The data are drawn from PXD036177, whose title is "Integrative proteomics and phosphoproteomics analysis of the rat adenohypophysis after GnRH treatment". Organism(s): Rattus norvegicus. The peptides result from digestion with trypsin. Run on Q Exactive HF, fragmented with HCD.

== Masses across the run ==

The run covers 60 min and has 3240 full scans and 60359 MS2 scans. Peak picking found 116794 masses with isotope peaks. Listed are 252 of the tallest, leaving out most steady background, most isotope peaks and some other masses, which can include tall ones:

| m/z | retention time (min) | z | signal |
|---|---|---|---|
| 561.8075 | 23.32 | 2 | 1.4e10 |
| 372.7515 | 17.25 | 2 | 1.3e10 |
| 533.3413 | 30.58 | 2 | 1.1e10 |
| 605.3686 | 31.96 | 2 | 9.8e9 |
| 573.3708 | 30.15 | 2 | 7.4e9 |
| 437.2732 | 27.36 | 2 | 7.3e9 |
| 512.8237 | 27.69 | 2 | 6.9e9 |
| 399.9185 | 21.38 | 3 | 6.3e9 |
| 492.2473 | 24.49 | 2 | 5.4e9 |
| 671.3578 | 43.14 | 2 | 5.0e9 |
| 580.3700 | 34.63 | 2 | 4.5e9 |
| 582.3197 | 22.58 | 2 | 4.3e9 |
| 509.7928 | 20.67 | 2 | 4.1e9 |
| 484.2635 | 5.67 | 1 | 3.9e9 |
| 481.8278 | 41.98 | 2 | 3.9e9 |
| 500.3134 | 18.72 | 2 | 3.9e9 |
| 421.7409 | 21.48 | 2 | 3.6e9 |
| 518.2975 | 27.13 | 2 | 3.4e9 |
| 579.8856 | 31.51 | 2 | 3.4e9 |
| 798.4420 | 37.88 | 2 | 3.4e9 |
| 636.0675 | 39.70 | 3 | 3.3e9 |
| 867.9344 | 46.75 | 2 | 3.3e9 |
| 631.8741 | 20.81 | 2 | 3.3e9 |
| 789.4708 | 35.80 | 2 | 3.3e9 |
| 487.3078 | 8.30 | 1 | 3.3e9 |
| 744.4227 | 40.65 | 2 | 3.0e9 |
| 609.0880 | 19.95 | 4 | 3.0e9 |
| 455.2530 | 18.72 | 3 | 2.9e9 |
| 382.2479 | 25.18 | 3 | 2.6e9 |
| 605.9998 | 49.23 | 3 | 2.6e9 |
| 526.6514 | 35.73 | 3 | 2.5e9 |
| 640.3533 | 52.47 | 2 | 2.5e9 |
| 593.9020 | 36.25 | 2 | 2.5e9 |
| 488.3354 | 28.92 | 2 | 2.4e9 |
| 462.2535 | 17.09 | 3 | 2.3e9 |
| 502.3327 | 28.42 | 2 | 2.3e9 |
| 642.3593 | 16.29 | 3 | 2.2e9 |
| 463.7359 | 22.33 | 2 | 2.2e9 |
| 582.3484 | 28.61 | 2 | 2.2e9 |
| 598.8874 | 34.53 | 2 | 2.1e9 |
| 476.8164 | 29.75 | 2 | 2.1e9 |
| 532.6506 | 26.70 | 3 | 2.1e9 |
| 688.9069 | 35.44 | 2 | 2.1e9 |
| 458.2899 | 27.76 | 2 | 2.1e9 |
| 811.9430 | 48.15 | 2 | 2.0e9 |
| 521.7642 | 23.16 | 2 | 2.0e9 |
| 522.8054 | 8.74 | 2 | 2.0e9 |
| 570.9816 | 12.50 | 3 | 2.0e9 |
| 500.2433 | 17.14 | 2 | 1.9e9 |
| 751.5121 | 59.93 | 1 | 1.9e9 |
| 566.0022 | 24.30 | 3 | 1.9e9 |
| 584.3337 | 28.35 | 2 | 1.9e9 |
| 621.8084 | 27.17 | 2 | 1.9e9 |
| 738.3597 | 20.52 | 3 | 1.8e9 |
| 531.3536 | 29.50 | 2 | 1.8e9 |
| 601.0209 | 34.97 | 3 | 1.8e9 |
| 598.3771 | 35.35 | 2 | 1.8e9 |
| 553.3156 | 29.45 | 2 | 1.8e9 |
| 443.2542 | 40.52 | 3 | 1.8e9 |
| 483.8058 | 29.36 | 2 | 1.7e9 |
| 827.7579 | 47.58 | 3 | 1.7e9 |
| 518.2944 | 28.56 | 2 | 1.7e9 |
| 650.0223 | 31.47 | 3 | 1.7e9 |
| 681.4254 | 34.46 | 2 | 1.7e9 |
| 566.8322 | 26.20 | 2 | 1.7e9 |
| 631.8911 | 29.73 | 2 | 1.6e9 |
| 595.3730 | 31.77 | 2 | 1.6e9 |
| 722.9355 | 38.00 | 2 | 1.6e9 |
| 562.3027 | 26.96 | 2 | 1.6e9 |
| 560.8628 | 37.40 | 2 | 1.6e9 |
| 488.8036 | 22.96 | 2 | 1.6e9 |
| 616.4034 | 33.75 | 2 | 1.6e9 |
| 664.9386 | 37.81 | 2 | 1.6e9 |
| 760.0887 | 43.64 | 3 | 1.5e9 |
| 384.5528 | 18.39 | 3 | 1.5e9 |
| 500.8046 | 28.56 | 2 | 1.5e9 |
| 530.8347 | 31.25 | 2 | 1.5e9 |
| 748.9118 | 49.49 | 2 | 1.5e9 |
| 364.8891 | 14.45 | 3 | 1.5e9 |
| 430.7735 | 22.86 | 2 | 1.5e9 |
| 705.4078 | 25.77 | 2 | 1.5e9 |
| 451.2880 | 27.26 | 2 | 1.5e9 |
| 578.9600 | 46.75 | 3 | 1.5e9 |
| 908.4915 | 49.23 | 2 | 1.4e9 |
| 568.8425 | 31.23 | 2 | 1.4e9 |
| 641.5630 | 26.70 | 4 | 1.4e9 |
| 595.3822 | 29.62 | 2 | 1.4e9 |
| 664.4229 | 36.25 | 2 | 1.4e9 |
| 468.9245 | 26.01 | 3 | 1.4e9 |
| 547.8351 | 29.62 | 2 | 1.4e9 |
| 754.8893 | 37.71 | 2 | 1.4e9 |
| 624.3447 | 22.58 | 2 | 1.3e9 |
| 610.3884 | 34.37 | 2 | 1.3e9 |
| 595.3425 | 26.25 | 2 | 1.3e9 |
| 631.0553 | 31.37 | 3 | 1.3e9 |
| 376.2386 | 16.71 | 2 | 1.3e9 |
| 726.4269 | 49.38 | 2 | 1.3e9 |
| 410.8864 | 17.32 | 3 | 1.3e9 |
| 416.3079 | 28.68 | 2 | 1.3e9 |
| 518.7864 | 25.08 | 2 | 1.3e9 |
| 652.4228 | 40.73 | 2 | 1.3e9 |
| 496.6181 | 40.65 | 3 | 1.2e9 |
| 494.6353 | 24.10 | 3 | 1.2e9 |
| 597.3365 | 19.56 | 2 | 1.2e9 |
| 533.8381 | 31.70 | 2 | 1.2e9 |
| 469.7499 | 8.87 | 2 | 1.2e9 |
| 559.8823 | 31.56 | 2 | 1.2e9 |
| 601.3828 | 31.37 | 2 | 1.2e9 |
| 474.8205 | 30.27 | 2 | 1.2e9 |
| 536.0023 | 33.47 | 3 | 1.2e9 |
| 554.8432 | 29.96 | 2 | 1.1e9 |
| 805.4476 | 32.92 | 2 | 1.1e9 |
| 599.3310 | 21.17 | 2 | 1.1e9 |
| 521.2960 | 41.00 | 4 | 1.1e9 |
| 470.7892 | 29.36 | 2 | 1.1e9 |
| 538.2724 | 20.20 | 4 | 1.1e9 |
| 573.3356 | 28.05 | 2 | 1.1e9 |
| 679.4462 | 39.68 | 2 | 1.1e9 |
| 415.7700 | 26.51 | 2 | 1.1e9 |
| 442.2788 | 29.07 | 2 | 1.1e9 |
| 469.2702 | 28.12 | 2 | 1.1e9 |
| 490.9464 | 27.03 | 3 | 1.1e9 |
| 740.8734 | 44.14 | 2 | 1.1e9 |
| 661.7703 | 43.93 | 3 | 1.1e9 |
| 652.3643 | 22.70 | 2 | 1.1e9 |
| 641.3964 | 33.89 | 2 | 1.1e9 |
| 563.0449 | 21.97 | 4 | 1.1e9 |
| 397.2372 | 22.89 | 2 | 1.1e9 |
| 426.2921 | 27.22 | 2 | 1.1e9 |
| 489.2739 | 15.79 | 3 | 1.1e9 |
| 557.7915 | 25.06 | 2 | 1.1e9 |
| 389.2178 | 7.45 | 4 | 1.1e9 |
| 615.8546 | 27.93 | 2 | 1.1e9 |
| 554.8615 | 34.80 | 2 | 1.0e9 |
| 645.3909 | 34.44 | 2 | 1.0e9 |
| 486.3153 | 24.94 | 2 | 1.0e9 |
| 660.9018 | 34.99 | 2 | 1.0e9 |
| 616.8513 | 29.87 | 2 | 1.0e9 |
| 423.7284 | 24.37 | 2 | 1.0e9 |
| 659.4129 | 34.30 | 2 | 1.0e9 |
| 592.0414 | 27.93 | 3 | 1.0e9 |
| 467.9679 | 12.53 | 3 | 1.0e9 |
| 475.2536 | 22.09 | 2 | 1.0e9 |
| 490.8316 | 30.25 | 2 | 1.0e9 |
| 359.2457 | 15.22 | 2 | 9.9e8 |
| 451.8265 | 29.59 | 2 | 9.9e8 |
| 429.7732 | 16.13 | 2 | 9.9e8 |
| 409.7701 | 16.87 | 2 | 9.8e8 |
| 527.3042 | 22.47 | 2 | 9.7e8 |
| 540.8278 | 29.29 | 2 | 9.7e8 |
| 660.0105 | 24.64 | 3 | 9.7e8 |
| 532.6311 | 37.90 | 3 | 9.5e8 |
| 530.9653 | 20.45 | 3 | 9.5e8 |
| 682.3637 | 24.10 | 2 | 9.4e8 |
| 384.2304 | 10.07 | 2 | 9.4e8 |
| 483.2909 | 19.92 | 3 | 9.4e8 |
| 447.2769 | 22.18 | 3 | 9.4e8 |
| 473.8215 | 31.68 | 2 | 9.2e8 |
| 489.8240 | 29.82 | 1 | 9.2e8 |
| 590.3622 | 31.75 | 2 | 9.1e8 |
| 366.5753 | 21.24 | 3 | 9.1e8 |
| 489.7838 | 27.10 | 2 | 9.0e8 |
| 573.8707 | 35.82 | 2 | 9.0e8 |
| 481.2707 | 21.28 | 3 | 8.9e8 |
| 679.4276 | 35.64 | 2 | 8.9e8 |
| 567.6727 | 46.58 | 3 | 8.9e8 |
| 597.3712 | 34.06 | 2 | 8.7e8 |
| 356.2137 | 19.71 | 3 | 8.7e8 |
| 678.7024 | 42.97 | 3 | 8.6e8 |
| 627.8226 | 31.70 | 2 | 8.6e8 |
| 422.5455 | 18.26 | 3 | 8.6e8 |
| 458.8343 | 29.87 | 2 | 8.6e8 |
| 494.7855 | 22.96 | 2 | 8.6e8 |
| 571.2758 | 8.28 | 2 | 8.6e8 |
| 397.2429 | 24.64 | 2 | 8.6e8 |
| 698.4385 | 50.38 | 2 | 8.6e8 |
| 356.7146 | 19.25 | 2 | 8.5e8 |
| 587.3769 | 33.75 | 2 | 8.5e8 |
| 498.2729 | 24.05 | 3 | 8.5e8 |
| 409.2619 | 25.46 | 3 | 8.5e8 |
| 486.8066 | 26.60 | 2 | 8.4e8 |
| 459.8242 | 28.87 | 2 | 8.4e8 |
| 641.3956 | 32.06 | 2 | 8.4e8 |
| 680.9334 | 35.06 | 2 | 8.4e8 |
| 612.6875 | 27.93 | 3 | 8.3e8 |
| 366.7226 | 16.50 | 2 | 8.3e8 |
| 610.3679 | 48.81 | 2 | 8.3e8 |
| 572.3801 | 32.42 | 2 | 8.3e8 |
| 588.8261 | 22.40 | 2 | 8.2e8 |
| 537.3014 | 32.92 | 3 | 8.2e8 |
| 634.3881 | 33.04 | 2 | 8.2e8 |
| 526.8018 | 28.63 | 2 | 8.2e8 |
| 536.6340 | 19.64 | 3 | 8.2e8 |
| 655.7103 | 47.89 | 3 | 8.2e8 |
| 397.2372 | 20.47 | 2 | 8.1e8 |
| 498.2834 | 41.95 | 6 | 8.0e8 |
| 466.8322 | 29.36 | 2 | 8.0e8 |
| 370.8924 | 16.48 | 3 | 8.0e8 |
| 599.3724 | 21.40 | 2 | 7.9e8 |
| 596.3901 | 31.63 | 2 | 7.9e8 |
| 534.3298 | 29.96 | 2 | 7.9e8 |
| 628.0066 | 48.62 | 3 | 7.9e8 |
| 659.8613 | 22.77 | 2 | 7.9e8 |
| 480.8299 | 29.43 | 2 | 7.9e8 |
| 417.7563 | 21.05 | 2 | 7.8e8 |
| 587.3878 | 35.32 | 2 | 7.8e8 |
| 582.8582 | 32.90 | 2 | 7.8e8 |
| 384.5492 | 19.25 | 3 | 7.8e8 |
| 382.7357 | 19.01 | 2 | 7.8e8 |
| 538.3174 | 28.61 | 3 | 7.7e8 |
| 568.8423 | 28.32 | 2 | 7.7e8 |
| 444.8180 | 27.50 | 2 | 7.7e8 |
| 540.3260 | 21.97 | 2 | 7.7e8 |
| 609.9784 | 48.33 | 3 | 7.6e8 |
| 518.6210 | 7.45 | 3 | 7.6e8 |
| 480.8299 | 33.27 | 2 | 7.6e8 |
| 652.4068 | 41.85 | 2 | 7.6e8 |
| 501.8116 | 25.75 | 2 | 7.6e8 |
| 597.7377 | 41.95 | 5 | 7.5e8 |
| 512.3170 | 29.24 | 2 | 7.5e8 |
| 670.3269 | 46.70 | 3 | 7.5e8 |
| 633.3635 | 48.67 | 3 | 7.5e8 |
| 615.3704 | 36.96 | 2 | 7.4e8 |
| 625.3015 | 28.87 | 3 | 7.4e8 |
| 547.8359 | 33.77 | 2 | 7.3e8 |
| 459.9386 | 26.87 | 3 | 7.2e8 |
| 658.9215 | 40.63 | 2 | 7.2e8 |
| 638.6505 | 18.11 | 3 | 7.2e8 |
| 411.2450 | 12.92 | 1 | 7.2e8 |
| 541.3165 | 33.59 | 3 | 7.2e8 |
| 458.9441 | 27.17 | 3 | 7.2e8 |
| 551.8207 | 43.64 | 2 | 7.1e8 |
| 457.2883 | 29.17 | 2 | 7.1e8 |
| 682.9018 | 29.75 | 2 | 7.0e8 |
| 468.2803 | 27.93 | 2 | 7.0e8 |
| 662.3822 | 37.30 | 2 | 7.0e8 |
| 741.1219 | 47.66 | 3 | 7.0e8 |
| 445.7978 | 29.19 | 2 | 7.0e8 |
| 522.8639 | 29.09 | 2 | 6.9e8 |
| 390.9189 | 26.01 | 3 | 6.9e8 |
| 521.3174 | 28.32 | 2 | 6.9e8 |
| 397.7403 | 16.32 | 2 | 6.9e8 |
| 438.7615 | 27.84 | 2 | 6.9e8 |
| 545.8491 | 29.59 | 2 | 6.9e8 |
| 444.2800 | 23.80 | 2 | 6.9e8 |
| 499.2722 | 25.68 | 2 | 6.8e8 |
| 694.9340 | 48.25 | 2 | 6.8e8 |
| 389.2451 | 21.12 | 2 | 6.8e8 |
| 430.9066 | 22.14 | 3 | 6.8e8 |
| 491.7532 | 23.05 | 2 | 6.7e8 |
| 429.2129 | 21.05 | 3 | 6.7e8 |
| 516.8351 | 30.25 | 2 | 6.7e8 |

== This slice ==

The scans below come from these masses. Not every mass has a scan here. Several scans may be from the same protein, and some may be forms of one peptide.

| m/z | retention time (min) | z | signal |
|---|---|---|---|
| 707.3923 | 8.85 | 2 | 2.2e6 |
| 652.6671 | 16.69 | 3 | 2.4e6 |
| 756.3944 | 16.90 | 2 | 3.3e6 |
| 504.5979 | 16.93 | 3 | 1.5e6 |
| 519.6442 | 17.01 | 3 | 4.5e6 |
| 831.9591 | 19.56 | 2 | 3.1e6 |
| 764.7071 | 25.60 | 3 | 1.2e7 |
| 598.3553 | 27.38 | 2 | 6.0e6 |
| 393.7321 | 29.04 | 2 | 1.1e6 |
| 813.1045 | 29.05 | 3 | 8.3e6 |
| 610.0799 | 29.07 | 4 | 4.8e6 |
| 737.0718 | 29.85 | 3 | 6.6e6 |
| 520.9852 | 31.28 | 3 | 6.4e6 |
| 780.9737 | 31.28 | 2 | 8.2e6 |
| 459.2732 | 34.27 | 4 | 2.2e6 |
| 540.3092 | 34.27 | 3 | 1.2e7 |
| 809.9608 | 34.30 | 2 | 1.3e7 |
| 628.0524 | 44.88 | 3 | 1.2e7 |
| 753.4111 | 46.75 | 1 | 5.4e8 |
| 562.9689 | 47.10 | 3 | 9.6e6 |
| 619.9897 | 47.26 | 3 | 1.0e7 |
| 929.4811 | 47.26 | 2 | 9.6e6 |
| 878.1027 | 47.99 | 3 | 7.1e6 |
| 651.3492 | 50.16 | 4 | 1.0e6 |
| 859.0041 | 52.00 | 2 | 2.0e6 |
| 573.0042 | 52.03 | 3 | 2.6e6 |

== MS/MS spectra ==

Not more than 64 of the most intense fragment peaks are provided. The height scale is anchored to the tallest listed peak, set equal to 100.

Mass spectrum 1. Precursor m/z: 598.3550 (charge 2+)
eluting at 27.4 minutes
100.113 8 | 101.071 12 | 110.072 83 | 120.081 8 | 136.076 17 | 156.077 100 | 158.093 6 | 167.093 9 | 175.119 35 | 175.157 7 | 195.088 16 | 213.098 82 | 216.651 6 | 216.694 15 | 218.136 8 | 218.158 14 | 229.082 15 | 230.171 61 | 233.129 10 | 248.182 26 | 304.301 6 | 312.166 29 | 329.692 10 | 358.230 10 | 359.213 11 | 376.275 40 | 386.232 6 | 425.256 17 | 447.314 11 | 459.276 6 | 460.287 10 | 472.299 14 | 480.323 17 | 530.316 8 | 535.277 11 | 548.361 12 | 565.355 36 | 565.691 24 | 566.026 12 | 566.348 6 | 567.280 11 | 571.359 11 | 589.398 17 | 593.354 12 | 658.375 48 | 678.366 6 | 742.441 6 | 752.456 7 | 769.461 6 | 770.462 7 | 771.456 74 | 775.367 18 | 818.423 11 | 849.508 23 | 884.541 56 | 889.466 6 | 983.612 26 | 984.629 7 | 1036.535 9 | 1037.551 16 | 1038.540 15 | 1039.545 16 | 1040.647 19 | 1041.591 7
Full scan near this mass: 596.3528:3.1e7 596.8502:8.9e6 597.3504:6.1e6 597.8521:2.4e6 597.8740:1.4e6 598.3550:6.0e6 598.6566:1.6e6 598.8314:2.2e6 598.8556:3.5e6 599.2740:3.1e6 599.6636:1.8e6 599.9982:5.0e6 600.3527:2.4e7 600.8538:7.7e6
Possible identities:
1. (tmt)-QTAQLIVGH | 99%
Source protein: Family with sequence similarity 120 member C (Fam120c, A0A8I6A052)
Peak assignments: y1 (156.08) | imm. H (110.07) | y2 (213.10) | b5 (771.46) | tag ion (230.17) | b6 (884.54) | b4 (658.38) | y3 (312.17) | b7 (983.61) | y4 (425.26) | y2-H2O (195.09) | imm. Q (101.07) | b1 (358.23) | b3 (530.32) | b2 (459.28)

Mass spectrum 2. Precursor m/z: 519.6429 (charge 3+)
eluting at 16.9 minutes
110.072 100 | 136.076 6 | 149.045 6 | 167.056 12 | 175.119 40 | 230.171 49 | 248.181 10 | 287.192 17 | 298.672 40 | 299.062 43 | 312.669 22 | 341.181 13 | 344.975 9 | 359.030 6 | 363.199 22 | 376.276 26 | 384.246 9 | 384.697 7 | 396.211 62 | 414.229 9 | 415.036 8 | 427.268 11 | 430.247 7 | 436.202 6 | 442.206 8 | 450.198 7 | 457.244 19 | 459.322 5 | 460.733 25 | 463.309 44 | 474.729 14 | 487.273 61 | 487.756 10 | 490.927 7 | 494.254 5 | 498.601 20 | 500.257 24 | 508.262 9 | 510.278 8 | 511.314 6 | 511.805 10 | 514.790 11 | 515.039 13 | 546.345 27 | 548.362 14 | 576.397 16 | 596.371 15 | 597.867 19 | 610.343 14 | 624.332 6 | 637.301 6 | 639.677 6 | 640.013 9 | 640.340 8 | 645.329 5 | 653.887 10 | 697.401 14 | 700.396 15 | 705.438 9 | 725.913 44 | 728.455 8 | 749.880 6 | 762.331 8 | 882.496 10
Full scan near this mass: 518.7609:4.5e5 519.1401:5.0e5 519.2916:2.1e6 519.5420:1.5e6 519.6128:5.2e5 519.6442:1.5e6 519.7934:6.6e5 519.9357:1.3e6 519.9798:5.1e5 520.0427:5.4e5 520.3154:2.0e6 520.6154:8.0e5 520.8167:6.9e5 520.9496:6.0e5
Possible identities: not identified

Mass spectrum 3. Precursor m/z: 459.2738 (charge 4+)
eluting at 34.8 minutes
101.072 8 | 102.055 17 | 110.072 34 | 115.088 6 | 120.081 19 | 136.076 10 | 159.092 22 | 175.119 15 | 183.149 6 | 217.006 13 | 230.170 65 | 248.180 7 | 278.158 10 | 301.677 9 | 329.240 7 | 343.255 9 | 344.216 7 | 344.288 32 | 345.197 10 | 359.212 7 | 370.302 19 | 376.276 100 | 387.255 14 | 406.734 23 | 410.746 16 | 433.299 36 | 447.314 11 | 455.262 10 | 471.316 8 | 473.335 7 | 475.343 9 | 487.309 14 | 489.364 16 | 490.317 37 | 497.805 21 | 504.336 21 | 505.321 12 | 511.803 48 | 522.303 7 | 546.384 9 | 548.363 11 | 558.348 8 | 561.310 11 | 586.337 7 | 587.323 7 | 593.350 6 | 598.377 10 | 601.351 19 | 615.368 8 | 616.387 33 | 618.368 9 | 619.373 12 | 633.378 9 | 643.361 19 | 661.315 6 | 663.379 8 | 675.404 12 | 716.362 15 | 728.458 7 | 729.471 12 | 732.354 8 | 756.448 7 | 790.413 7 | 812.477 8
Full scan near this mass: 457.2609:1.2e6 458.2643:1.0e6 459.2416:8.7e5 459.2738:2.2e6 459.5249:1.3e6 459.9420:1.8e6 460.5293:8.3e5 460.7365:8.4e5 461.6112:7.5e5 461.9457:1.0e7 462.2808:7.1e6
Possible identities:
1. (tmt)-GFAGLHPIPPQGGK(tmt) | 99%
Source protein: Family with sequence similarity 120 member C (Fam120c, A0A8I6A052)
Peak assignments: y1 (376.28) | tag ion (230.17) | b8²⁺ (511.80) | y3 (490.32) | y2 (433.30) | imm. H (110.07) | b6²⁺ (406.73) | y4-NH3 (601.35) | imm. F (120.08) | b5 (675.40) | b7²⁺ (455.26) | y4 (618.37) | imm. Q (101.07)

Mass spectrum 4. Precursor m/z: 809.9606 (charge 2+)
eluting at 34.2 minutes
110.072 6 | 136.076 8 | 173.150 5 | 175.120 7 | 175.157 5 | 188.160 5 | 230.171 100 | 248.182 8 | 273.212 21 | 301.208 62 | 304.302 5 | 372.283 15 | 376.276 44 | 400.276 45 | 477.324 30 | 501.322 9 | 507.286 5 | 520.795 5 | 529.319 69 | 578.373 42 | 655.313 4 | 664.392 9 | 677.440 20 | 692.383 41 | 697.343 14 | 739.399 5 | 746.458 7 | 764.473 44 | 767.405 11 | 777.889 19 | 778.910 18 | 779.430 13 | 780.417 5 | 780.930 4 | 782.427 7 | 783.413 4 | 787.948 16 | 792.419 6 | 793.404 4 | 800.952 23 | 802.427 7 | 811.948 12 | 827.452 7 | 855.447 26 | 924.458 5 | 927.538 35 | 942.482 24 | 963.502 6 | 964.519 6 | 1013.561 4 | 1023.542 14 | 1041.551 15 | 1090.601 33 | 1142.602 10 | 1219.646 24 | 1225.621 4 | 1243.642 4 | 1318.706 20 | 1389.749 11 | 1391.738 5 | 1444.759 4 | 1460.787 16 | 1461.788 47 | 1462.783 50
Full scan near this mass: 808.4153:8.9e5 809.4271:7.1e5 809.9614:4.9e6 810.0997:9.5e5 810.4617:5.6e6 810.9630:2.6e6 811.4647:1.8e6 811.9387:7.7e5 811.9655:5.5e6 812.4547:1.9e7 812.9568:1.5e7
Possible identities:
1. (tmt)-AVEYYSVTTK(tmt) | 99%
Source protein: Family with sequence similarity 120 member C (Fam120c, A0A8I6A052)
Peak assignments: tag ion (230.17) | b3 (529.32) | b1 (301.21) | b2 (400.28) | y1 (376.28) | y5 (764.47) | y3 (578.37) | b4 (692.38) | y6 (927.54) | y7 (1090.60) | y2 (477.32) | b5 (855.45) | b6 (942.48) | y8 (1219.65) | precursor-H2O²⁺ (800.95) | a1 (273.21) | y9 (1318.71) | y4 (677.44) | a2 (372.28) | b7 (1041.55) | b7-H2O (1023.54) | b8 (1142.60) | a3 (501.32) | a4 (664.39) | imm. Y (136.08) | y5-H2O (746.46) | a5 (827.45) | b9 (1243.64)

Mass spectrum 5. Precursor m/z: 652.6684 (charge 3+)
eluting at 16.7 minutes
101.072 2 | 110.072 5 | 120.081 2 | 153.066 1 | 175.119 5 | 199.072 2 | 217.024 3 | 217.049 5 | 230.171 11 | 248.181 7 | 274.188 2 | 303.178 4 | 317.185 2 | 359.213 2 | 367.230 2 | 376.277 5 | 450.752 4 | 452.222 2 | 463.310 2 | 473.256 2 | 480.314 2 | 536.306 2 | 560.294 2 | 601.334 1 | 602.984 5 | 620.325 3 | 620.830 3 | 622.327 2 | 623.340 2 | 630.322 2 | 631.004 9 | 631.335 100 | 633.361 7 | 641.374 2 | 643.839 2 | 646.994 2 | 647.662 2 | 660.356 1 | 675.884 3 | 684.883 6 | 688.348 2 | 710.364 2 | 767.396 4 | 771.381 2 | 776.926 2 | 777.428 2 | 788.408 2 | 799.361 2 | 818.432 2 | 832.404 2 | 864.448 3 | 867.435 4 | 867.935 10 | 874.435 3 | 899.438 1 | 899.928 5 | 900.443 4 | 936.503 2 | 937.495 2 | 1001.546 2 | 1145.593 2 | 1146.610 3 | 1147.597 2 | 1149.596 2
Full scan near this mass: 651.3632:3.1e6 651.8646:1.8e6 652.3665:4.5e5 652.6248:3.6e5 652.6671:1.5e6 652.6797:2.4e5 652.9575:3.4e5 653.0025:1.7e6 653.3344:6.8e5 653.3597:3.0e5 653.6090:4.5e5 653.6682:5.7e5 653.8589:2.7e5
Possible identities:
1. (tmt)-ENSQM(ox)FQGRPC(cam)K(tmt) | 90%
Source protein: Carboxypeptidase D (Cpd, Q9JHW1)
Peak assignments: precursor-CH4SO³⁺ (631.34) | tag ion (230.17) | y3 (633.36) | y1 (376.28) | y2 (536.31) | imm. Q (101.07) | precursor-NH3³⁺ (646.99) | b4 (688.35) | b3 (560.29) | imm. F (120.08) | b5-CH4SO (771.38) | b2 (473.26) | y3²⁺ (317.19) | b1 (359.21) | a4 (660.36)

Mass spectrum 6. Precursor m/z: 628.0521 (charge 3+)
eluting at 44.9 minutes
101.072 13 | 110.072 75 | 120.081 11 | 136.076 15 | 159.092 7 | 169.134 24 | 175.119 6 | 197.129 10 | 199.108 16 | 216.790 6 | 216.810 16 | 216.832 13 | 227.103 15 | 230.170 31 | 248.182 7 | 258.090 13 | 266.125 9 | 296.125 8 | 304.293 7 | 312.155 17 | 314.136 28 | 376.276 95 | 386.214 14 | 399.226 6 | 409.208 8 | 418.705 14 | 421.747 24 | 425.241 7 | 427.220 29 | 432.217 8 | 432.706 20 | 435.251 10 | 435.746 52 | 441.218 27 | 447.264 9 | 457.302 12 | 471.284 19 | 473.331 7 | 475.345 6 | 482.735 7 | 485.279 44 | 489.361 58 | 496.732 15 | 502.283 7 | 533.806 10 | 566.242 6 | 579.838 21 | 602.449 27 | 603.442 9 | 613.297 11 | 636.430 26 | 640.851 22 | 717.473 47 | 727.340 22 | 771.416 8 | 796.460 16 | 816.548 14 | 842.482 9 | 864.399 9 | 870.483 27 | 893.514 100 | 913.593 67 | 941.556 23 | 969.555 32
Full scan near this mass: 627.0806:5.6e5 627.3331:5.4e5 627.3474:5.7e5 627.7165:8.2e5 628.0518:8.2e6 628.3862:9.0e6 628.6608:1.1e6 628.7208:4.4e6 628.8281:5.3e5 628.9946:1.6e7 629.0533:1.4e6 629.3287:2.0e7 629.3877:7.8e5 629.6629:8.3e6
Possible identities:
1. (tmt)-RC(cam)PGAVVPVDLLK(tmt) | 99%
Source protein: Family with sequence similarity 120 member C (Fam120c, A0A8I6A052)
Peak assignments: y1 (376.28) | y6 (913.59) | y2 (489.36) | b6²⁺ (435.75) | y4 (717.47) | b7²⁺ (485.28) | b7 (969.56) | tag ion (230.17) | b6 (870.48) | y3 (602.45) | a7 (941.56) | b10²⁺ (640.85) | internal PVD (312.16) | b5²⁺ (386.21) | y5 (816.55) | y6²⁺ (457.30) | b8²⁺ (533.81) | b5 (771.42) | internal PVDL (425.24)

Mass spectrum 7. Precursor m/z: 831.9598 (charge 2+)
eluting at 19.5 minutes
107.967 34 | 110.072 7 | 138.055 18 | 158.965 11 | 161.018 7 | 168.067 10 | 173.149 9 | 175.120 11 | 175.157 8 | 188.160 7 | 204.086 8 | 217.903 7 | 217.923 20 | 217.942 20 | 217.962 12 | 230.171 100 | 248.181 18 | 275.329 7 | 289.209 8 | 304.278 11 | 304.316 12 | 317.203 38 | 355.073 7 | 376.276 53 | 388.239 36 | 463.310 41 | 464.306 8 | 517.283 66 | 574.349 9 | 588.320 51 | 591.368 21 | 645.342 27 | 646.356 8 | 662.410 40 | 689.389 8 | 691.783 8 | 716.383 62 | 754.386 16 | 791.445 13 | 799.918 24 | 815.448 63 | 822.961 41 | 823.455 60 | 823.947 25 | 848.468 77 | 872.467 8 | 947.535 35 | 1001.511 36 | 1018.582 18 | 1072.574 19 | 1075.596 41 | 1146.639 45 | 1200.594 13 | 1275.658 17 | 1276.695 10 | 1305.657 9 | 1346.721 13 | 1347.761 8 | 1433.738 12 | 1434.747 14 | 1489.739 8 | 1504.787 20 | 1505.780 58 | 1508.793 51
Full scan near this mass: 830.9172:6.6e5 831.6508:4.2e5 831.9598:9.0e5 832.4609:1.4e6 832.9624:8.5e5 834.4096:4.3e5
Possible identities:
1. (tmt)-SAEAGAVGEAQSK(tmt) | 99%
Source protein: ATP-dependent RNA helicase DHX29 (Dhx29, D3ZHW0)
Peak assignments: tag ion (230.17) | y6 (848.47) | b3 (517.28) | b7 (815.45) | b6 (716.38) | precursor-NH3²⁺ (823.46) | y1 (376.28) | b4 (588.32) | y10 (1146.64) | y9 (1075.60) | y2 (463.31) | precursor-H2O²⁺ (822.96) | y4 (662.41) | b1 (317.20) | b9 (1001.51) | b2 (388.24) | y7 (947.54) | b5 (645.34) | y3 (591.37) | y8 (1018.58) | y12 (1346.72) | b11 (1200.59) | y5 (791.45) | y3-NH3 (574.35) | a1 (289.21) | b8 (872.47)

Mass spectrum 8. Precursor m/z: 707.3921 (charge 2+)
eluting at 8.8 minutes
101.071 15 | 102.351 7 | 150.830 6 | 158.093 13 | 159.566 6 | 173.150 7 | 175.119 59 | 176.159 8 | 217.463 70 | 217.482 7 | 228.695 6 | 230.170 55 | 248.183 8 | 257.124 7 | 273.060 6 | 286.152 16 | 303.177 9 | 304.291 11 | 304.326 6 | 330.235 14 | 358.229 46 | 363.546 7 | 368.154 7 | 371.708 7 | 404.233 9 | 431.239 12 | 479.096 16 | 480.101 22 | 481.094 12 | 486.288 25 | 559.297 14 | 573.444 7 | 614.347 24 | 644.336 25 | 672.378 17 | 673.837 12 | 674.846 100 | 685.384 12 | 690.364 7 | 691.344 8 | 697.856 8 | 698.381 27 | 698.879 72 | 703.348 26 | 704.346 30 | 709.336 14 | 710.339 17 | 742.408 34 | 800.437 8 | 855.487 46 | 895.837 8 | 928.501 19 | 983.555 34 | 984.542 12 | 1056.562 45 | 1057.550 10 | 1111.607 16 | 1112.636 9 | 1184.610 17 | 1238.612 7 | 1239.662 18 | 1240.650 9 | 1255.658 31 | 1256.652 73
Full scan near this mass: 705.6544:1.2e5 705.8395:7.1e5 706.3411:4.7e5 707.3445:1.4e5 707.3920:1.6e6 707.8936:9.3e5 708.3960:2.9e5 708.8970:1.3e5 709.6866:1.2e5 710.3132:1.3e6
Possible identities:
1. (tmt)-QQQQLQQQR | 99%
Source protein: ATP-dependent RNA helicase DHX29 (Dhx29, D3ZHW0)
Peak assignments: precursor-NH3²⁺ (698.88) | y1 (175.12) | tag ion (230.17) | b1 (358.23) | b5 (855.49) | y8 (1056.56) | b4 (742.41) | b6 (983.56) | precursor-H2O²⁺ (698.38) | b2 (486.29) | b3 (614.35) | y7 (928.50) | b8 (1239.66) | y5 (672.38) | y2-NH3 (286.15) | b7 (1111.61) | imm. Q (101.07) | a1 (330.24) | y4 (559.30) | y1-NH3 (158.09) | y3 (431.24) | y2 (303.18) | y6 (800.44) | internal QQ (257.12)

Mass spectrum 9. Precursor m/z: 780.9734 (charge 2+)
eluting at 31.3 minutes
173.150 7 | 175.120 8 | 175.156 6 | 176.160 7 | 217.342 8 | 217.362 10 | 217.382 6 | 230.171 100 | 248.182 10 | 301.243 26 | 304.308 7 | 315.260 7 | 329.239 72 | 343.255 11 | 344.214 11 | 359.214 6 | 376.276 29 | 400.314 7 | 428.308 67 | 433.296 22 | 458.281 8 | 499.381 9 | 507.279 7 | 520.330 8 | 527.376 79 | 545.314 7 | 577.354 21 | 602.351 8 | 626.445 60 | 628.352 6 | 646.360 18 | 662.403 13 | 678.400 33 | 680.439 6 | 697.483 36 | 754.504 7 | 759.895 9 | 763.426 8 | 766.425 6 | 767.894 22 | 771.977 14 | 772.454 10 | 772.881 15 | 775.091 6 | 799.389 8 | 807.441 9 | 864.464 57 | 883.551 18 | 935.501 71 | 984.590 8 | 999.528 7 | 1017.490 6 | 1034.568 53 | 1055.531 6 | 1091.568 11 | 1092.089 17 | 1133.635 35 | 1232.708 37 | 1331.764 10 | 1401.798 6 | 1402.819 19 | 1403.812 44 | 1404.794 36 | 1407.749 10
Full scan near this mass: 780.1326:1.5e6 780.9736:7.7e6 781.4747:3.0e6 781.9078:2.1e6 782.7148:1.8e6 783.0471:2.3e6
Possible identities:
1. (tmt)-VVVVAGETGSGK(tmt) | 99%
Source protein: ATP-dependent RNA helicase DHX29 (Dhx29, D3ZHW0)
Peak assignments: tag ion (230.17) | b3 (527.38) | b1 (329.24) | y8 (935.50) | b2 (428.31) | b4 (626.45) | y7 (864.46) | y9 (1034.57) | y11 (1232.71) | b5 (697.48) | y10 (1133.64) | y5 (678.40) | y1 (376.28) | a1 (301.24) | y2 (433.30) | y4 (577.35) | b7 (883.55) | precursor-NH3²⁺ (772.45) | y6 (807.44) | a3 (499.38) | y3 (520.33) | b8 (984.59) | a2 (400.31) | b6 (754.50)

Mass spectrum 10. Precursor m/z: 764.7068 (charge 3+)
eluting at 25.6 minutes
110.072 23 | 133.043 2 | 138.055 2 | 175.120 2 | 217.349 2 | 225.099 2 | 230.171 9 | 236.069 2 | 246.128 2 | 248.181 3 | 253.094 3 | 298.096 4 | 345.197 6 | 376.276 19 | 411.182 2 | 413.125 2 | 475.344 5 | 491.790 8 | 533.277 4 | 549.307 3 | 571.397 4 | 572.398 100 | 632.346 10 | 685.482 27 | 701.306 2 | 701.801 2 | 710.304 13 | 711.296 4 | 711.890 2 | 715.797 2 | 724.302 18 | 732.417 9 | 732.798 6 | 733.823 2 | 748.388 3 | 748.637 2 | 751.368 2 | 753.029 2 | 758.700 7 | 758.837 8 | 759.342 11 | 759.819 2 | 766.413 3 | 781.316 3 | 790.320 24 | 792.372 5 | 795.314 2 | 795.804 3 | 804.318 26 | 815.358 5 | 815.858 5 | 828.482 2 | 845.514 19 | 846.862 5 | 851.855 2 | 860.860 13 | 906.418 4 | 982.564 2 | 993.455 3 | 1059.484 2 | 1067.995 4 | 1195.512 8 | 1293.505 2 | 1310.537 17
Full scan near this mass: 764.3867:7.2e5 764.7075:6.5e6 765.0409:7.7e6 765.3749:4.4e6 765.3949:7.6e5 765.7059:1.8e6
Possible identities:
1. (tmt)-DSTVC(cam)NSSDDHC(cam)LPVK(tmt) | 99%
Source protein: Family with sequence similarity 120 member C (Fam120c, A0A8I6A052)
Peak assignments: y3 (572.40) | y4 (685.48) | b12²⁺ (804.32) | imm. H (110.07) | y5 (845.51) | y1 (376.28) | b11²⁺ (724.30) | b10 (1310.54) | b13²⁺ (860.86) | b4 (632.35) | tag ion (230.17) | y6²⁺ (491.79) | b9 (1195.51) | precursor-H2O³⁺ (758.70) | b1 (345.20) | y2 (475.34) | b5 (792.37) | b3 (533.28) | b6 (906.42) | internal HC(cam) (298.10) | b12-NH3²⁺ (795.80) | b7 (993.46) | internal DH (253.09) | y7²⁺ (549.31) | internal DHC(cam) (413.13) | imm. C(cam) (133.04) | internal HC(cam)L (411.18) | b13-H2O²⁺ (851.86) | internal DH-CO (225.10) | b12-H2O²⁺ (795.31) | b10-NH3 (1293.51) | y5-NH3 (828.48) | y6 (982.56)

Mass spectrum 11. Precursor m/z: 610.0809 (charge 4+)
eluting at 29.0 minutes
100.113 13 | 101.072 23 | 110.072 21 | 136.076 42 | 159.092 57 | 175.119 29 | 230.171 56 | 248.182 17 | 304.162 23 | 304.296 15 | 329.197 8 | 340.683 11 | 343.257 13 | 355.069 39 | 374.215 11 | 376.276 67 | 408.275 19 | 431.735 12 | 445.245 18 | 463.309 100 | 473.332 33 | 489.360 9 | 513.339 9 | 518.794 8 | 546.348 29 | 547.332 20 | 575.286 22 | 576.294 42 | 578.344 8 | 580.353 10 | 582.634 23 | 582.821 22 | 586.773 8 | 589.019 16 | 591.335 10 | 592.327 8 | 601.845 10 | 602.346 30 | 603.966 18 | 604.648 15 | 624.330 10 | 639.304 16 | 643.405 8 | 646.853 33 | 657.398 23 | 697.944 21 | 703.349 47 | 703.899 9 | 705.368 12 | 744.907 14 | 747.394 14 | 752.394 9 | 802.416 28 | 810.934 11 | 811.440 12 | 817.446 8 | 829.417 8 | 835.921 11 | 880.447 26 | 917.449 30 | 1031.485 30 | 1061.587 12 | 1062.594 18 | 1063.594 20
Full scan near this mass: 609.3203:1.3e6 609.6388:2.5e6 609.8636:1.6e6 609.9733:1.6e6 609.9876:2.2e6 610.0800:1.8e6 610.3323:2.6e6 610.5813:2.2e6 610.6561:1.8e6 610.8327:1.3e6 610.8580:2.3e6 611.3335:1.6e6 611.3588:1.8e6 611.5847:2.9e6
Possible identities:
1. (tmt)-QTIAHQQQQLTNLQMAAQR | 99%
Source protein: a variant or close relative of Poly(U)-binding-splicing factor PUF60 (Puf60, Q9WV25)
Peak assignments: tag ion (230.17) | y5 (576.29) | b9²⁺ (646.85) | y1 (175.12) | b12-NH3²⁺ (802.42) | imm. Q (101.07) | b8²⁺ (582.82) | imm. H (110.07) | y4 (445.25) | b11-H2O²⁺ (744.91) | b12²⁺ M+1 (811.44) | y3 (374.22) | b12²⁺ (810.93) | y14²⁺ (829.42) | b4 (643.41) | b7²⁺ (518.79) | y7 (817.45)

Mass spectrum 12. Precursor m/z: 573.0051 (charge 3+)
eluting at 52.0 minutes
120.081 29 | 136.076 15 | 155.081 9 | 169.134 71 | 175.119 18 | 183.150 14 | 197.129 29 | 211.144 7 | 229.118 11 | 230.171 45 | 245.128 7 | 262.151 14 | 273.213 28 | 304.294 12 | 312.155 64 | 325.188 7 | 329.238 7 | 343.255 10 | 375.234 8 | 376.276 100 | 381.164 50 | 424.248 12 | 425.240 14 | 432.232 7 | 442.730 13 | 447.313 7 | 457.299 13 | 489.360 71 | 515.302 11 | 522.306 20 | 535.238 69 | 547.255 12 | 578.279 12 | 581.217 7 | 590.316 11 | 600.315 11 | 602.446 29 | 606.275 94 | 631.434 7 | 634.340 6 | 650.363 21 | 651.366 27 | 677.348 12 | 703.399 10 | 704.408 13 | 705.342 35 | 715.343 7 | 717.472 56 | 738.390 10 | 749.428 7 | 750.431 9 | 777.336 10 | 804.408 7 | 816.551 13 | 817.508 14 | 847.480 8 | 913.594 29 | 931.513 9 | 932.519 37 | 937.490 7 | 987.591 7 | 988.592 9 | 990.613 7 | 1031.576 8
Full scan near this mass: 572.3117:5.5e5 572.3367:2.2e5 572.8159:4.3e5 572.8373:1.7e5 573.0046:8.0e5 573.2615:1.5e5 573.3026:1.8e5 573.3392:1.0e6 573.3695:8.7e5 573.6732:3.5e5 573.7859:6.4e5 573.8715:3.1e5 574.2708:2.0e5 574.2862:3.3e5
Relative to scan 6, this peptide measures about 165.14 Da lighter. Recurring here: that scan's y1, y2, y3, y4, y6 and y6²⁺. Moved by the same mass: that scan's b5 to 606.28 (b4 here), b6 to 705.34 (b5 here), b7 to 804.41 (b6 here).
Possible identities:
1. (tmt)-C(triox)PGAVVPVDLLK(tmt) | 90%
Source protein: Family with sequence similarity 120 member C (Fam120c, A0A8I6A052)
Peak assignments: y1 (376.28) | b4 (606.28) | y2 (489.36) | internal VP-CO (169.13) | b3 (535.24) | internal PVD (312.16) | y4 (717.47) | b1 (381.16) | tag ion (230.17) | b5 (705.34) | internal VP (197.13) | y6 (913.59) | y3 (602.45) | internal PVDL (425.24) | y6²⁺ (457.30) | a4 (578.28) | a5 (677.35) | internal DL (229.12) | internal PG (155.08) | b6 (804.41) | internal PGAV (325.19)

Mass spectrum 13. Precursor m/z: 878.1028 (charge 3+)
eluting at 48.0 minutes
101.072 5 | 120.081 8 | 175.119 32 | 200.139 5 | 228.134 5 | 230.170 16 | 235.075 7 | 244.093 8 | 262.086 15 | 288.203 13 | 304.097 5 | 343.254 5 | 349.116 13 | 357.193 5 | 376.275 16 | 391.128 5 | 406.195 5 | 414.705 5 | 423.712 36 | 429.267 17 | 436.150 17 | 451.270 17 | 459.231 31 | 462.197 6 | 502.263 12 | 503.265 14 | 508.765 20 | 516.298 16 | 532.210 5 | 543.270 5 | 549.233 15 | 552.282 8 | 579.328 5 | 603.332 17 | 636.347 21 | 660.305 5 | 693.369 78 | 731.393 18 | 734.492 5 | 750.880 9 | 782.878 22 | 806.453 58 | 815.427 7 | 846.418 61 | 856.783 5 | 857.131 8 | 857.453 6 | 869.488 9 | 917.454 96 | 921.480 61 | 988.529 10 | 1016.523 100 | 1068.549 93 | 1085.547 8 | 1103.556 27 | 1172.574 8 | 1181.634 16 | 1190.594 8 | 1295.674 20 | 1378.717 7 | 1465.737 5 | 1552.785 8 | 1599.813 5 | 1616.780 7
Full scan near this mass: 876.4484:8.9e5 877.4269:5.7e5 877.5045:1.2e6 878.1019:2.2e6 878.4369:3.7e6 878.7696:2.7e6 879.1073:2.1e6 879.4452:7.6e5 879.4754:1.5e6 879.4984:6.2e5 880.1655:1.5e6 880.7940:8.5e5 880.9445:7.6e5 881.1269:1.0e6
Possible identities:
1. (tmt)-AQSSQDAVSSM(ox)NLFDLGGQYLR | 99%
Source protein: Poly(U)-binding-splicing factor PUF60 (Puf60, Q9WV25)
Peak assignments: b8 (1016.52) | b7 (917.45) | y9 (1068.55) | y6 (693.37) | b6 (846.42) | y8 (921.48) | y7 (806.45) | y1 (175.12) | b9 (1103.56) | y5 (636.35) | y11 (1295.67) | b5 (731.39) | internal SSM(ox)N (436.15) | y3 (451.27) | b2 (429.27) | b4 (603.33) | b3 (516.30) | y10 (1181.63) | tag ion (230.17) | internal M(ox)N (262.09) | internal SM(ox)N (349.12) | y2 (288.20) | a8 (988.53) | internal QD (244.09) | b10 (1190.59) | y14-CH4SO (1552.79) | b10-H2O (1172.57) | b9-H2O (1085.55) | imm. F (120.08) | y14 (1616.78) | y12-CH4SO (1378.72) | internal SM(ox) (235.08) | y4 (579.33) | internal NL-CO (200.14) | y13-CH4SO (1465.74) | imm. Q (101.07) | internal NL (228.13)

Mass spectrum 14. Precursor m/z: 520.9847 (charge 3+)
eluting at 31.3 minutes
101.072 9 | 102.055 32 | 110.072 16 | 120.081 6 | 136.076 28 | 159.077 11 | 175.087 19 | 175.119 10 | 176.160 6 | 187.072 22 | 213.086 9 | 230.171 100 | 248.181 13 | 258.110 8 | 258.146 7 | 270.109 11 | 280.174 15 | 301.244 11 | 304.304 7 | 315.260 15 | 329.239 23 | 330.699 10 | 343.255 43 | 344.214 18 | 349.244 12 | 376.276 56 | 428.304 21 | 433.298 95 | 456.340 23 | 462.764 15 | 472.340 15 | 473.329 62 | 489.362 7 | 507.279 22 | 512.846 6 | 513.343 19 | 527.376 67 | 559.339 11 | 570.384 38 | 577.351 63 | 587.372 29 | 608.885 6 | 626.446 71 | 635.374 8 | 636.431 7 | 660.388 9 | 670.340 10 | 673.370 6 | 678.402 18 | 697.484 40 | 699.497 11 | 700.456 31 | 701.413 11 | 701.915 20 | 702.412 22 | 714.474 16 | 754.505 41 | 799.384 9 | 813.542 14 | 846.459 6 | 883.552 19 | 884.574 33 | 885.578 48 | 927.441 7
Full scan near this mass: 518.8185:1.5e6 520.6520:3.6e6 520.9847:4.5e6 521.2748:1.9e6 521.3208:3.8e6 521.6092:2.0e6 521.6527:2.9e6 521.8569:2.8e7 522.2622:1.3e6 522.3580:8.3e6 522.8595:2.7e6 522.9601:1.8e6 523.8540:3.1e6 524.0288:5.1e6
Same neutral mass as scan 9, at another charge and at about the same time. Shared peaks include scan 9's b4, b5, b6, b7, y1, y2, y4 and y5.
Possible identities:
1. (tmt)-VVVVAGETGSGK(tmt) | 99%
Source protein: ATP-dependent RNA helicase DHX29 (Dhx29, D3ZHW0)
Peak assignments: tag ion (230.17) | y2 (433.30) | b4 (626.45) | b3 (527.38) | y4 (577.35) | y1 (376.28) | b6 (754.51) | b5 (697.48) | imm. E (102.06) | b1 (329.24) | b2 (428.30) | b7 (883.55) | y5 (678.40) | y4-H2O²⁺ (280.17) | y4-H2O (559.34) | a1 (301.24) | y5-H2O²⁺ (330.70) | y5-H2O (660.39) | internal AGE (258.11) | y7-H2O (846.46)

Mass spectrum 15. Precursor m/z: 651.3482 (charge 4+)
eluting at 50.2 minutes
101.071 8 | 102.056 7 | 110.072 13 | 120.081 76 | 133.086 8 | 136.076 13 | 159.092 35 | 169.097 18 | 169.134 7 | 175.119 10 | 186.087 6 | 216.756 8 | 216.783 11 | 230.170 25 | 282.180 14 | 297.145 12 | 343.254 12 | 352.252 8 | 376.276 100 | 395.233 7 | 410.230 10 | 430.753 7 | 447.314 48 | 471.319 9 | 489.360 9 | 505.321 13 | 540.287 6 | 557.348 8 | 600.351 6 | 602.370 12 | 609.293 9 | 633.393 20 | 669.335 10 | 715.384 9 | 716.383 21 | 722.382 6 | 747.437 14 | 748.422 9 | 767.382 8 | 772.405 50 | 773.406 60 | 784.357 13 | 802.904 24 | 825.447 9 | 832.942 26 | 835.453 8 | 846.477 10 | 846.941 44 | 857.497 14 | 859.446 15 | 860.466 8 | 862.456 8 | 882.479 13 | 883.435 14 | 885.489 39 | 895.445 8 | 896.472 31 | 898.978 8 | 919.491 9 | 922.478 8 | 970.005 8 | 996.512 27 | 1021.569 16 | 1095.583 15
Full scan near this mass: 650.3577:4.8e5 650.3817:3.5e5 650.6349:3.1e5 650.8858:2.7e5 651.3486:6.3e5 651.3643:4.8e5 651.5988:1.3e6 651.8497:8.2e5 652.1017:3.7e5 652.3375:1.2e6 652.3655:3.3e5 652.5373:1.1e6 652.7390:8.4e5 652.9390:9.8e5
Possible identities:
1. (tmt)-LQEDGLLADVSHVIVDEVHER | 99%
Source protein: ATP-dependent RNA helicase DHX29 (Dhx29, D3ZHW0)
Peak assignments: b5 (772.41) | b6 (885.49) | y8 (996.51) | tag ion (230.17) | y14²⁺ (802.90) | y9 (1095.58) | y15²⁺ (859.45) | y7 (883.44) | a6 (857.50) | imm. H (110.07) | y6 (784.36) | b1 (343.25) | y1 (175.12) | y5 (669.34) | b2 (471.32) | b4 (715.38) | y13²⁺ (767.38) | imm. Q (101.07) | b14²⁺ (860.47) | imm. E (102.06) | y4 (540.29) | b3 (600.35)

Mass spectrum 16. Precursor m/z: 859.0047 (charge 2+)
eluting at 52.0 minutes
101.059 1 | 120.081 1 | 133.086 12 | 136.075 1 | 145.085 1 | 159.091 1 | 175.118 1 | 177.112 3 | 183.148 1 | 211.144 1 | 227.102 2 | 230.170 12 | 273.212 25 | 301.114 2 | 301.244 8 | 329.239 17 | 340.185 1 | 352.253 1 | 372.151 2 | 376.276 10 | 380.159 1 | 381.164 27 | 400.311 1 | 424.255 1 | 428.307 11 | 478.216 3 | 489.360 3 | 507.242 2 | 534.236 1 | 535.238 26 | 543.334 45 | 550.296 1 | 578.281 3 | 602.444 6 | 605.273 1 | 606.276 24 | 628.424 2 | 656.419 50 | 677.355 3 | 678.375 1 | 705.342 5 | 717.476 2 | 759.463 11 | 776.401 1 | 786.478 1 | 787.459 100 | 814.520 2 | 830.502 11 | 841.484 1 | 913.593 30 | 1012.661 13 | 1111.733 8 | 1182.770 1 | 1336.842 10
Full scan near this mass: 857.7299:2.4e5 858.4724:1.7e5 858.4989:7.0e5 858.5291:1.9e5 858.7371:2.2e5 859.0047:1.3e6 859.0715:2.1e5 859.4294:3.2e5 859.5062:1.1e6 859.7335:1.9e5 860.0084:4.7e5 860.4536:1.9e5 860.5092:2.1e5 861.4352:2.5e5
The same neutral mass as scan 12, in a different charge state and at about the same time. The peaks in common include scan 12's b3, b4, b5, y1, y2, y3, y4 and y6.
Possible identities:
1. (tmt)-C(triox)PGAVVPVDLLK(tmt) | 90%
Source protein: Family with sequence similarity 120 member C (Fam120c, A0A8I6A052)
Peak assignments: y6 (913.59) | b1 (381.16) | b3 (535.24) | b4 (606.28) | y7 (1012.66) | tag ion (230.17) | y1 (376.28) | y11 (1336.84) | y8 (1111.73) | y3 (602.44) | b5 (705.34) | a4 (578.28) | y2 (489.36) | b2 (478.22) | y4 (717.48) | a3 (507.24) | y9 (1182.77) | internal PGAVV (424.26)

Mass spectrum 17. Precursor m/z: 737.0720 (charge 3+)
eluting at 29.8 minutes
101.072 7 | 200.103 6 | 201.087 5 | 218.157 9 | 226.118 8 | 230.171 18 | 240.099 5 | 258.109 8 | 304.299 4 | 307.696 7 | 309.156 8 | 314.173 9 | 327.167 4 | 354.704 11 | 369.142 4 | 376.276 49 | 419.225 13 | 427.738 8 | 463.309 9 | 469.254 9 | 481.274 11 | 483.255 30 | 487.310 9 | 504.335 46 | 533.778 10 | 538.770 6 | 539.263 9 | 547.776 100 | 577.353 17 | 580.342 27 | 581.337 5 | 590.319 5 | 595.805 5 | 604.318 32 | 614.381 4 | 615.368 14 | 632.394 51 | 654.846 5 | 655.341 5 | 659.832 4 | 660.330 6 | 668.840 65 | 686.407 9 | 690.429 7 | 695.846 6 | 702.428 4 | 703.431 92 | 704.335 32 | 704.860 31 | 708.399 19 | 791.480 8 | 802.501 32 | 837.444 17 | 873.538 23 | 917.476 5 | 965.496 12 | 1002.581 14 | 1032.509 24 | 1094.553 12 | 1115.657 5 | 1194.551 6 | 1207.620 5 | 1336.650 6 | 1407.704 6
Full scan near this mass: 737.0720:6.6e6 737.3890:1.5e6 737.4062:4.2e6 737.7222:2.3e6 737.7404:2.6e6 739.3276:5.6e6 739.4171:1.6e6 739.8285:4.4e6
Possible identities:
1. (tmt)-NHVQEQELEAVAQQK(tmt) | 99%
Source protein: Family with sequence similarity 120 member C (Fam120c, A0A8I6A052)
Peak assignments: b7²⁺ (547.78) | y4 (703.43) | b9²⁺ (668.84) | y3 (632.39) | y1 (376.28) | y2 (504.34) | y5 (802.50) | b8²⁺ (604.32) | b6²⁺ (483.26) | b3 (580.34) | y6 (873.54) | b4 (708.40) | tag ion (230.17) | b5 (837.44) | y7 (1002.58) | y3-NH3 (615.37) | b5²⁺ (419.23) | b6 (965.50) | b7 (1094.55) | b4²⁺ (354.70) | b2 (481.27) | y4-NH3 (686.41) | internal LEA (314.17) | b7-NH3²⁺ (539.26) | y2-NH3 (487.31) | internal QE (258.11) | imm. Q (101.07) | internal AQ (200.10) | b10-NH3²⁺ (695.85) | b9-NH3²⁺ (660.33) | b10 (1407.70) | b7-H2O²⁺ (538.77) | internal EA (201.09) | b8 (1207.62) | b8-NH3²⁺ (595.81) | y8 (1115.66) | b14²⁺ (917.48) | internal QE-H2O (240.10) | y3-H2O (614.38) | b9-H2O²⁺ (659.83)

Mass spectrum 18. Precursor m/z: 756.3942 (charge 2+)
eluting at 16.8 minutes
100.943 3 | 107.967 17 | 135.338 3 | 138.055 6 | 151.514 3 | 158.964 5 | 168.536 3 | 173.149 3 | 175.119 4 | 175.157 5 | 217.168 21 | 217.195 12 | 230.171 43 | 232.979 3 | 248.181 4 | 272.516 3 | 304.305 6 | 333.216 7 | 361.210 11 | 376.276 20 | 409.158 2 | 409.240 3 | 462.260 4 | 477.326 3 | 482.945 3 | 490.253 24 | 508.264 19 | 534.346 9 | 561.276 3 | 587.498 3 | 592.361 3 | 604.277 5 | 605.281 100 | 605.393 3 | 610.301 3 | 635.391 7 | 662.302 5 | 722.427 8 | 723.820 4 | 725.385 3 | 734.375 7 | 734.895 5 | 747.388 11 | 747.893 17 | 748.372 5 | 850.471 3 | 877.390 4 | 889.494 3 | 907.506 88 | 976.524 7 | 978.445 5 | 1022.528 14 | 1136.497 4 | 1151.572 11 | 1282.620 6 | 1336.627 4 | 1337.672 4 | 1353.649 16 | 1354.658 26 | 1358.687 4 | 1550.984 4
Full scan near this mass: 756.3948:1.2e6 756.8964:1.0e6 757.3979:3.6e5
Possible identities:
1. (tmt)-MEN(deam)GQSTGTK(tmt) | 99%
Source protein: Poly(U)-binding-splicing factor PUF60 (Puf60, Q9WV25)
Peak assignments: b3 (605.28) | y7 (907.51) | tag ion (230.17) | b2 (490.25) | y1 (376.28) | precursor-H2O²⁺ M+1 (747.89) | y8 (1022.53) | b1 (361.21) | y9 (1151.57) | precursor-H2O²⁺ (747.39) | y3 (534.35) | y5 (722.43) | a1 (333.22) | y4 (635.39) | b4 (662.30) | b7 (978.45) | a2 (462.26) | b6 (877.39) | b9 (1136.50) | y7-H2O (889.49) | y2 (477.33) | y6 (850.47)

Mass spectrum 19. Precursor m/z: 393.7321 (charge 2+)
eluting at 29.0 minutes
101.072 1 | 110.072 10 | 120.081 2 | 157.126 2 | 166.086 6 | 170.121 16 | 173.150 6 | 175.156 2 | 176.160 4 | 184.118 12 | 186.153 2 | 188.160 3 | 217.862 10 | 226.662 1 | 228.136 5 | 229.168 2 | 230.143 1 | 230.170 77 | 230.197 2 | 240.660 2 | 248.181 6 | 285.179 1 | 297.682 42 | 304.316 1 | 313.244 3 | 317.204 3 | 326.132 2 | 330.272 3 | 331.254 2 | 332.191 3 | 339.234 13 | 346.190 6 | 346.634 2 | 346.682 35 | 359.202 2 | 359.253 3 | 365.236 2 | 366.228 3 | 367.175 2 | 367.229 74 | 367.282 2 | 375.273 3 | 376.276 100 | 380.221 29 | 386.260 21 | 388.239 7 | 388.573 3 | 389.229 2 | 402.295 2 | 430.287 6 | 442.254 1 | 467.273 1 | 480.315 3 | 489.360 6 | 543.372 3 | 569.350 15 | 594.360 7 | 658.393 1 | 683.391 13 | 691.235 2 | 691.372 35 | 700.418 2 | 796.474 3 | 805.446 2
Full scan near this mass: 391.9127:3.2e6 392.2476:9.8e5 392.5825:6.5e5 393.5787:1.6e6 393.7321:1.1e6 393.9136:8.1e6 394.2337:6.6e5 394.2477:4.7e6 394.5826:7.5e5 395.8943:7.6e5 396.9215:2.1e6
Possible identities: not identified

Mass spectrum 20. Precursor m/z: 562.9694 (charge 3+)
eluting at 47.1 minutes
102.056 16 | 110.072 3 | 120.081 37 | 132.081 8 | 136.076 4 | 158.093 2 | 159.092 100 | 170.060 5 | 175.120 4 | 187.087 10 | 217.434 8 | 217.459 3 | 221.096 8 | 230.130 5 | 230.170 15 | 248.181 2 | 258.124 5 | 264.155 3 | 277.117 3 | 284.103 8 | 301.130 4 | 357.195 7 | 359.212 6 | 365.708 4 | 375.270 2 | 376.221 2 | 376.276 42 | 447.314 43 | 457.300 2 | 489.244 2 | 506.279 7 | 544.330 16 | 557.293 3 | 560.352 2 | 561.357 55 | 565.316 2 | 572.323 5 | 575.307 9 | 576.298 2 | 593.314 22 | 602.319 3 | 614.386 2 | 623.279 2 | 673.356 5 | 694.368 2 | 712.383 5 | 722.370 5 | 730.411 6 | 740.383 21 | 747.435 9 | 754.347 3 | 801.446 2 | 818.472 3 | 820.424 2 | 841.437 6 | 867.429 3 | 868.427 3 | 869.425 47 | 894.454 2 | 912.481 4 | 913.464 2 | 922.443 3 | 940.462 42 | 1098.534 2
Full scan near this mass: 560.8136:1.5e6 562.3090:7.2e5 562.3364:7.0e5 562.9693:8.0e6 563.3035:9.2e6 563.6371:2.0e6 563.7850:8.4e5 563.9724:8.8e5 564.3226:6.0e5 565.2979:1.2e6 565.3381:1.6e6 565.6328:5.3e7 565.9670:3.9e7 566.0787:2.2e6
Possible identities:
1. (tmt)-EFSFEAWNAK(tmt) | 99%
Source protein: General transcription factor II-I (Gtf2i, Q5U2Y1)
Peak assignments: imm. W (159.09) | y3 (561.36) | b5 (869.43) | y2 (447.31) | b6 (940.46) | y1 (376.28) | imm. F (120.08) | b3 (593.31) | b4 (740.38) | imm. E (102.06) | y3-NH3 (544.33) | tag ion (230.17) | b3-H2O (575.31) | y4 (747.44) | b2 (506.28) | y4-NH3 (730.41) | b1 (359.21) | a4 (712.38) | internal AW (258.12) | b4-H2O (722.37) | internal AW-CO (230.13) | y4-NH3²⁺ (365.71) | internal WN (301.13) | internal FE (277.12) | b6-H2O (922.44) | y5 (818.47) | precursor-NH3³⁺ (557.29) | y5-NH3 (801.45) | a3 (565.32)

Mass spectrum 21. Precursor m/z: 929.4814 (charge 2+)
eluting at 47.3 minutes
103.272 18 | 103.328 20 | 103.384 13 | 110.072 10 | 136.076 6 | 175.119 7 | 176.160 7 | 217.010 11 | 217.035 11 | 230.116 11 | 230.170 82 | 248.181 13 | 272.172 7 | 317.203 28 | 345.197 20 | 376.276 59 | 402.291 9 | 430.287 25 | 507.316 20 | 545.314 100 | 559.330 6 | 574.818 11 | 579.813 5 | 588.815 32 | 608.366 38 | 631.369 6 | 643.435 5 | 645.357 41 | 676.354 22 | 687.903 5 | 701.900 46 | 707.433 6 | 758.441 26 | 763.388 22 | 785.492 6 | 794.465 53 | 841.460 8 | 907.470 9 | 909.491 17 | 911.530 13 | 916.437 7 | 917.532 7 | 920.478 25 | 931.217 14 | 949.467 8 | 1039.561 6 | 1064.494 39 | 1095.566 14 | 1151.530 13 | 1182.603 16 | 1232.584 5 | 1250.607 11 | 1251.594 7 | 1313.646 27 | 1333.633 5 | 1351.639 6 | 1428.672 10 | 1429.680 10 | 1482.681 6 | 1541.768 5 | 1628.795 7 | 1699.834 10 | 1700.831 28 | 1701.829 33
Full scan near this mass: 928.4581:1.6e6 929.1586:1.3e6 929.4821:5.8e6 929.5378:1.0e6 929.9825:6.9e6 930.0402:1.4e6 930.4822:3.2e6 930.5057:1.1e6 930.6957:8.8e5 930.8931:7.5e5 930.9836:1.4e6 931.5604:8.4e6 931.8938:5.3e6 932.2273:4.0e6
Possible identities:
1. (tmt)-SIDMSWDSVTMK(tmt) | 99%
Source protein: Poly(U)-binding-splicing factor PUF60 (Puf60, Q9WV25)
Peak assignments: b3 (545.31) | tag ion (230.17) | y1 (376.28) | y5 (794.47) | b7 (1064.49) | y3 (608.37) | b1 (317.20) | y9 (1313.65) | precursor-H2O²⁺ (920.48) | b2 (430.29) | b4 (676.35) | b5 (763.39) | y2 (507.32) | y6 (909.49) | y8 (1182.60) | y7 (1095.57) | b8 (1151.53) | y10 M+1 (1429.68) | y10 (1428.67) | a2 (402.29) | b6 (949.47) | b11 (1482.68) | b10 (1351.64) | y4 (707.43) | y11 (1541.77) | b9-H2O (1232.58) | b10-H2O (1333.63)

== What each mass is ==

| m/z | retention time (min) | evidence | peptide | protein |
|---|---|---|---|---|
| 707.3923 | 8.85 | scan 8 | (tmt)-QQQQLQQQR | Dhx29 |
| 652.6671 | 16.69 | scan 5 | (tmt)-ENSQM(ox)FQGRPC(cam)K(tmt) | Cpd |
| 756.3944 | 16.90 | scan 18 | (tmt)-MEN(deam)GQSTGTK(tmt) | Puf60 |
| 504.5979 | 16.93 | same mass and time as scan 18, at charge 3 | (tmt)-MEN(deam)GQSTGTK(tmt) | Puf60 |
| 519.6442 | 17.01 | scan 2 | unknown | - |
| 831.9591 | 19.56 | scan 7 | (tmt)-SAEAGAVGEAQSK(tmt) | Dhx29 |
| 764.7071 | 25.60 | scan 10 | (tmt)-DSTVC(cam)NSSDDHC(cam)LPVK(tmt) | Fam120c |
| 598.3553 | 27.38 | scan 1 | (tmt)-QTAQLIVGH | Fam120c |
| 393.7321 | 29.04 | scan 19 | unknown | - |
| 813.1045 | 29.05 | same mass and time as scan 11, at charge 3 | (tmt)-QTIAHQQQQLTNLQMAAQR | a variant or close relative of Puf60 |
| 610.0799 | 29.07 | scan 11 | (tmt)-QTIAHQQQQLTNLQMAAQR | a variant or close relative of Puf60 |
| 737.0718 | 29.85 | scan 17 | (tmt)-NHVQEQELEAVAQQK(tmt) | Fam120c |
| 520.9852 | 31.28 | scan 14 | (tmt)-VVVVAGETGSGK(tmt) | Dhx29 |
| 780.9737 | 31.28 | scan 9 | (tmt)-VVVVAGETGSGK(tmt) | Dhx29 |
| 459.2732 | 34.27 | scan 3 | (tmt)-GFAGLHPIPPQGGK(tmt) | Fam120c |
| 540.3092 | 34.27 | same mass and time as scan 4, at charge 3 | (tmt)-AVEYYSVTTK(tmt) | Fam120c |
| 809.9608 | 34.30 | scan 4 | (tmt)-AVEYYSVTTK(tmt) | Fam120c |
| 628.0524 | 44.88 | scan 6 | (tmt)-RC(cam)PGAVVPVDLLK(tmt) | Fam120c |
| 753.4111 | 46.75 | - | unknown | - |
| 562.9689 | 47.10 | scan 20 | (tmt)-EFSFEAWNAK(tmt) | Gtf2i |
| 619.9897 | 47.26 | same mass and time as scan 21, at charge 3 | (tmt)-SIDMSWDSVTMK(tmt) | Puf60 |
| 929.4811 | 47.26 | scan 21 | (tmt)-SIDMSWDSVTMK(tmt) | Puf60 |
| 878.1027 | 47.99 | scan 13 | (tmt)-AQSSQDAVSSM(ox)NLFDLGGQYLR | Puf60 |
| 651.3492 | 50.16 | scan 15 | (tmt)-LQEDGLLADVSHVIVDEVHER | Dhx29 |
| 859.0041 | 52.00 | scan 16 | (tmt)-C(triox)PGAVVPVDLLK(tmt) | Fam120c |
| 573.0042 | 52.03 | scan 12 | (tmt)-C(triox)PGAVVPVDLLK(tmt) | Fam120c |

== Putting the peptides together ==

- Scans 1, 3, 4, 6, 10, 12, 16 and 17: 7 peptides of Family with sequence similarity 120 member C (Fam120c, A0A8I6A052). These scans cover residues 152-164, 326-334, 533-542, 1077-1090, 1193-1208 and 1213-1227 of its 1229 residues.
- Scans 7, 8, 9, 14 and 15: 4 peptides of ATP-dependent RNA helicase DHX29 (Dhx29, D3ZHW0). These scans cover residues 27-39, 499-507, 590-601 and 687-707 of its 1366 residues.
- Scans 11, 13, 18 and 21: 4 peptides of Poly(U)-binding-splicing factor PUF60 (Puf60, Q9WV25) or of its close relatives.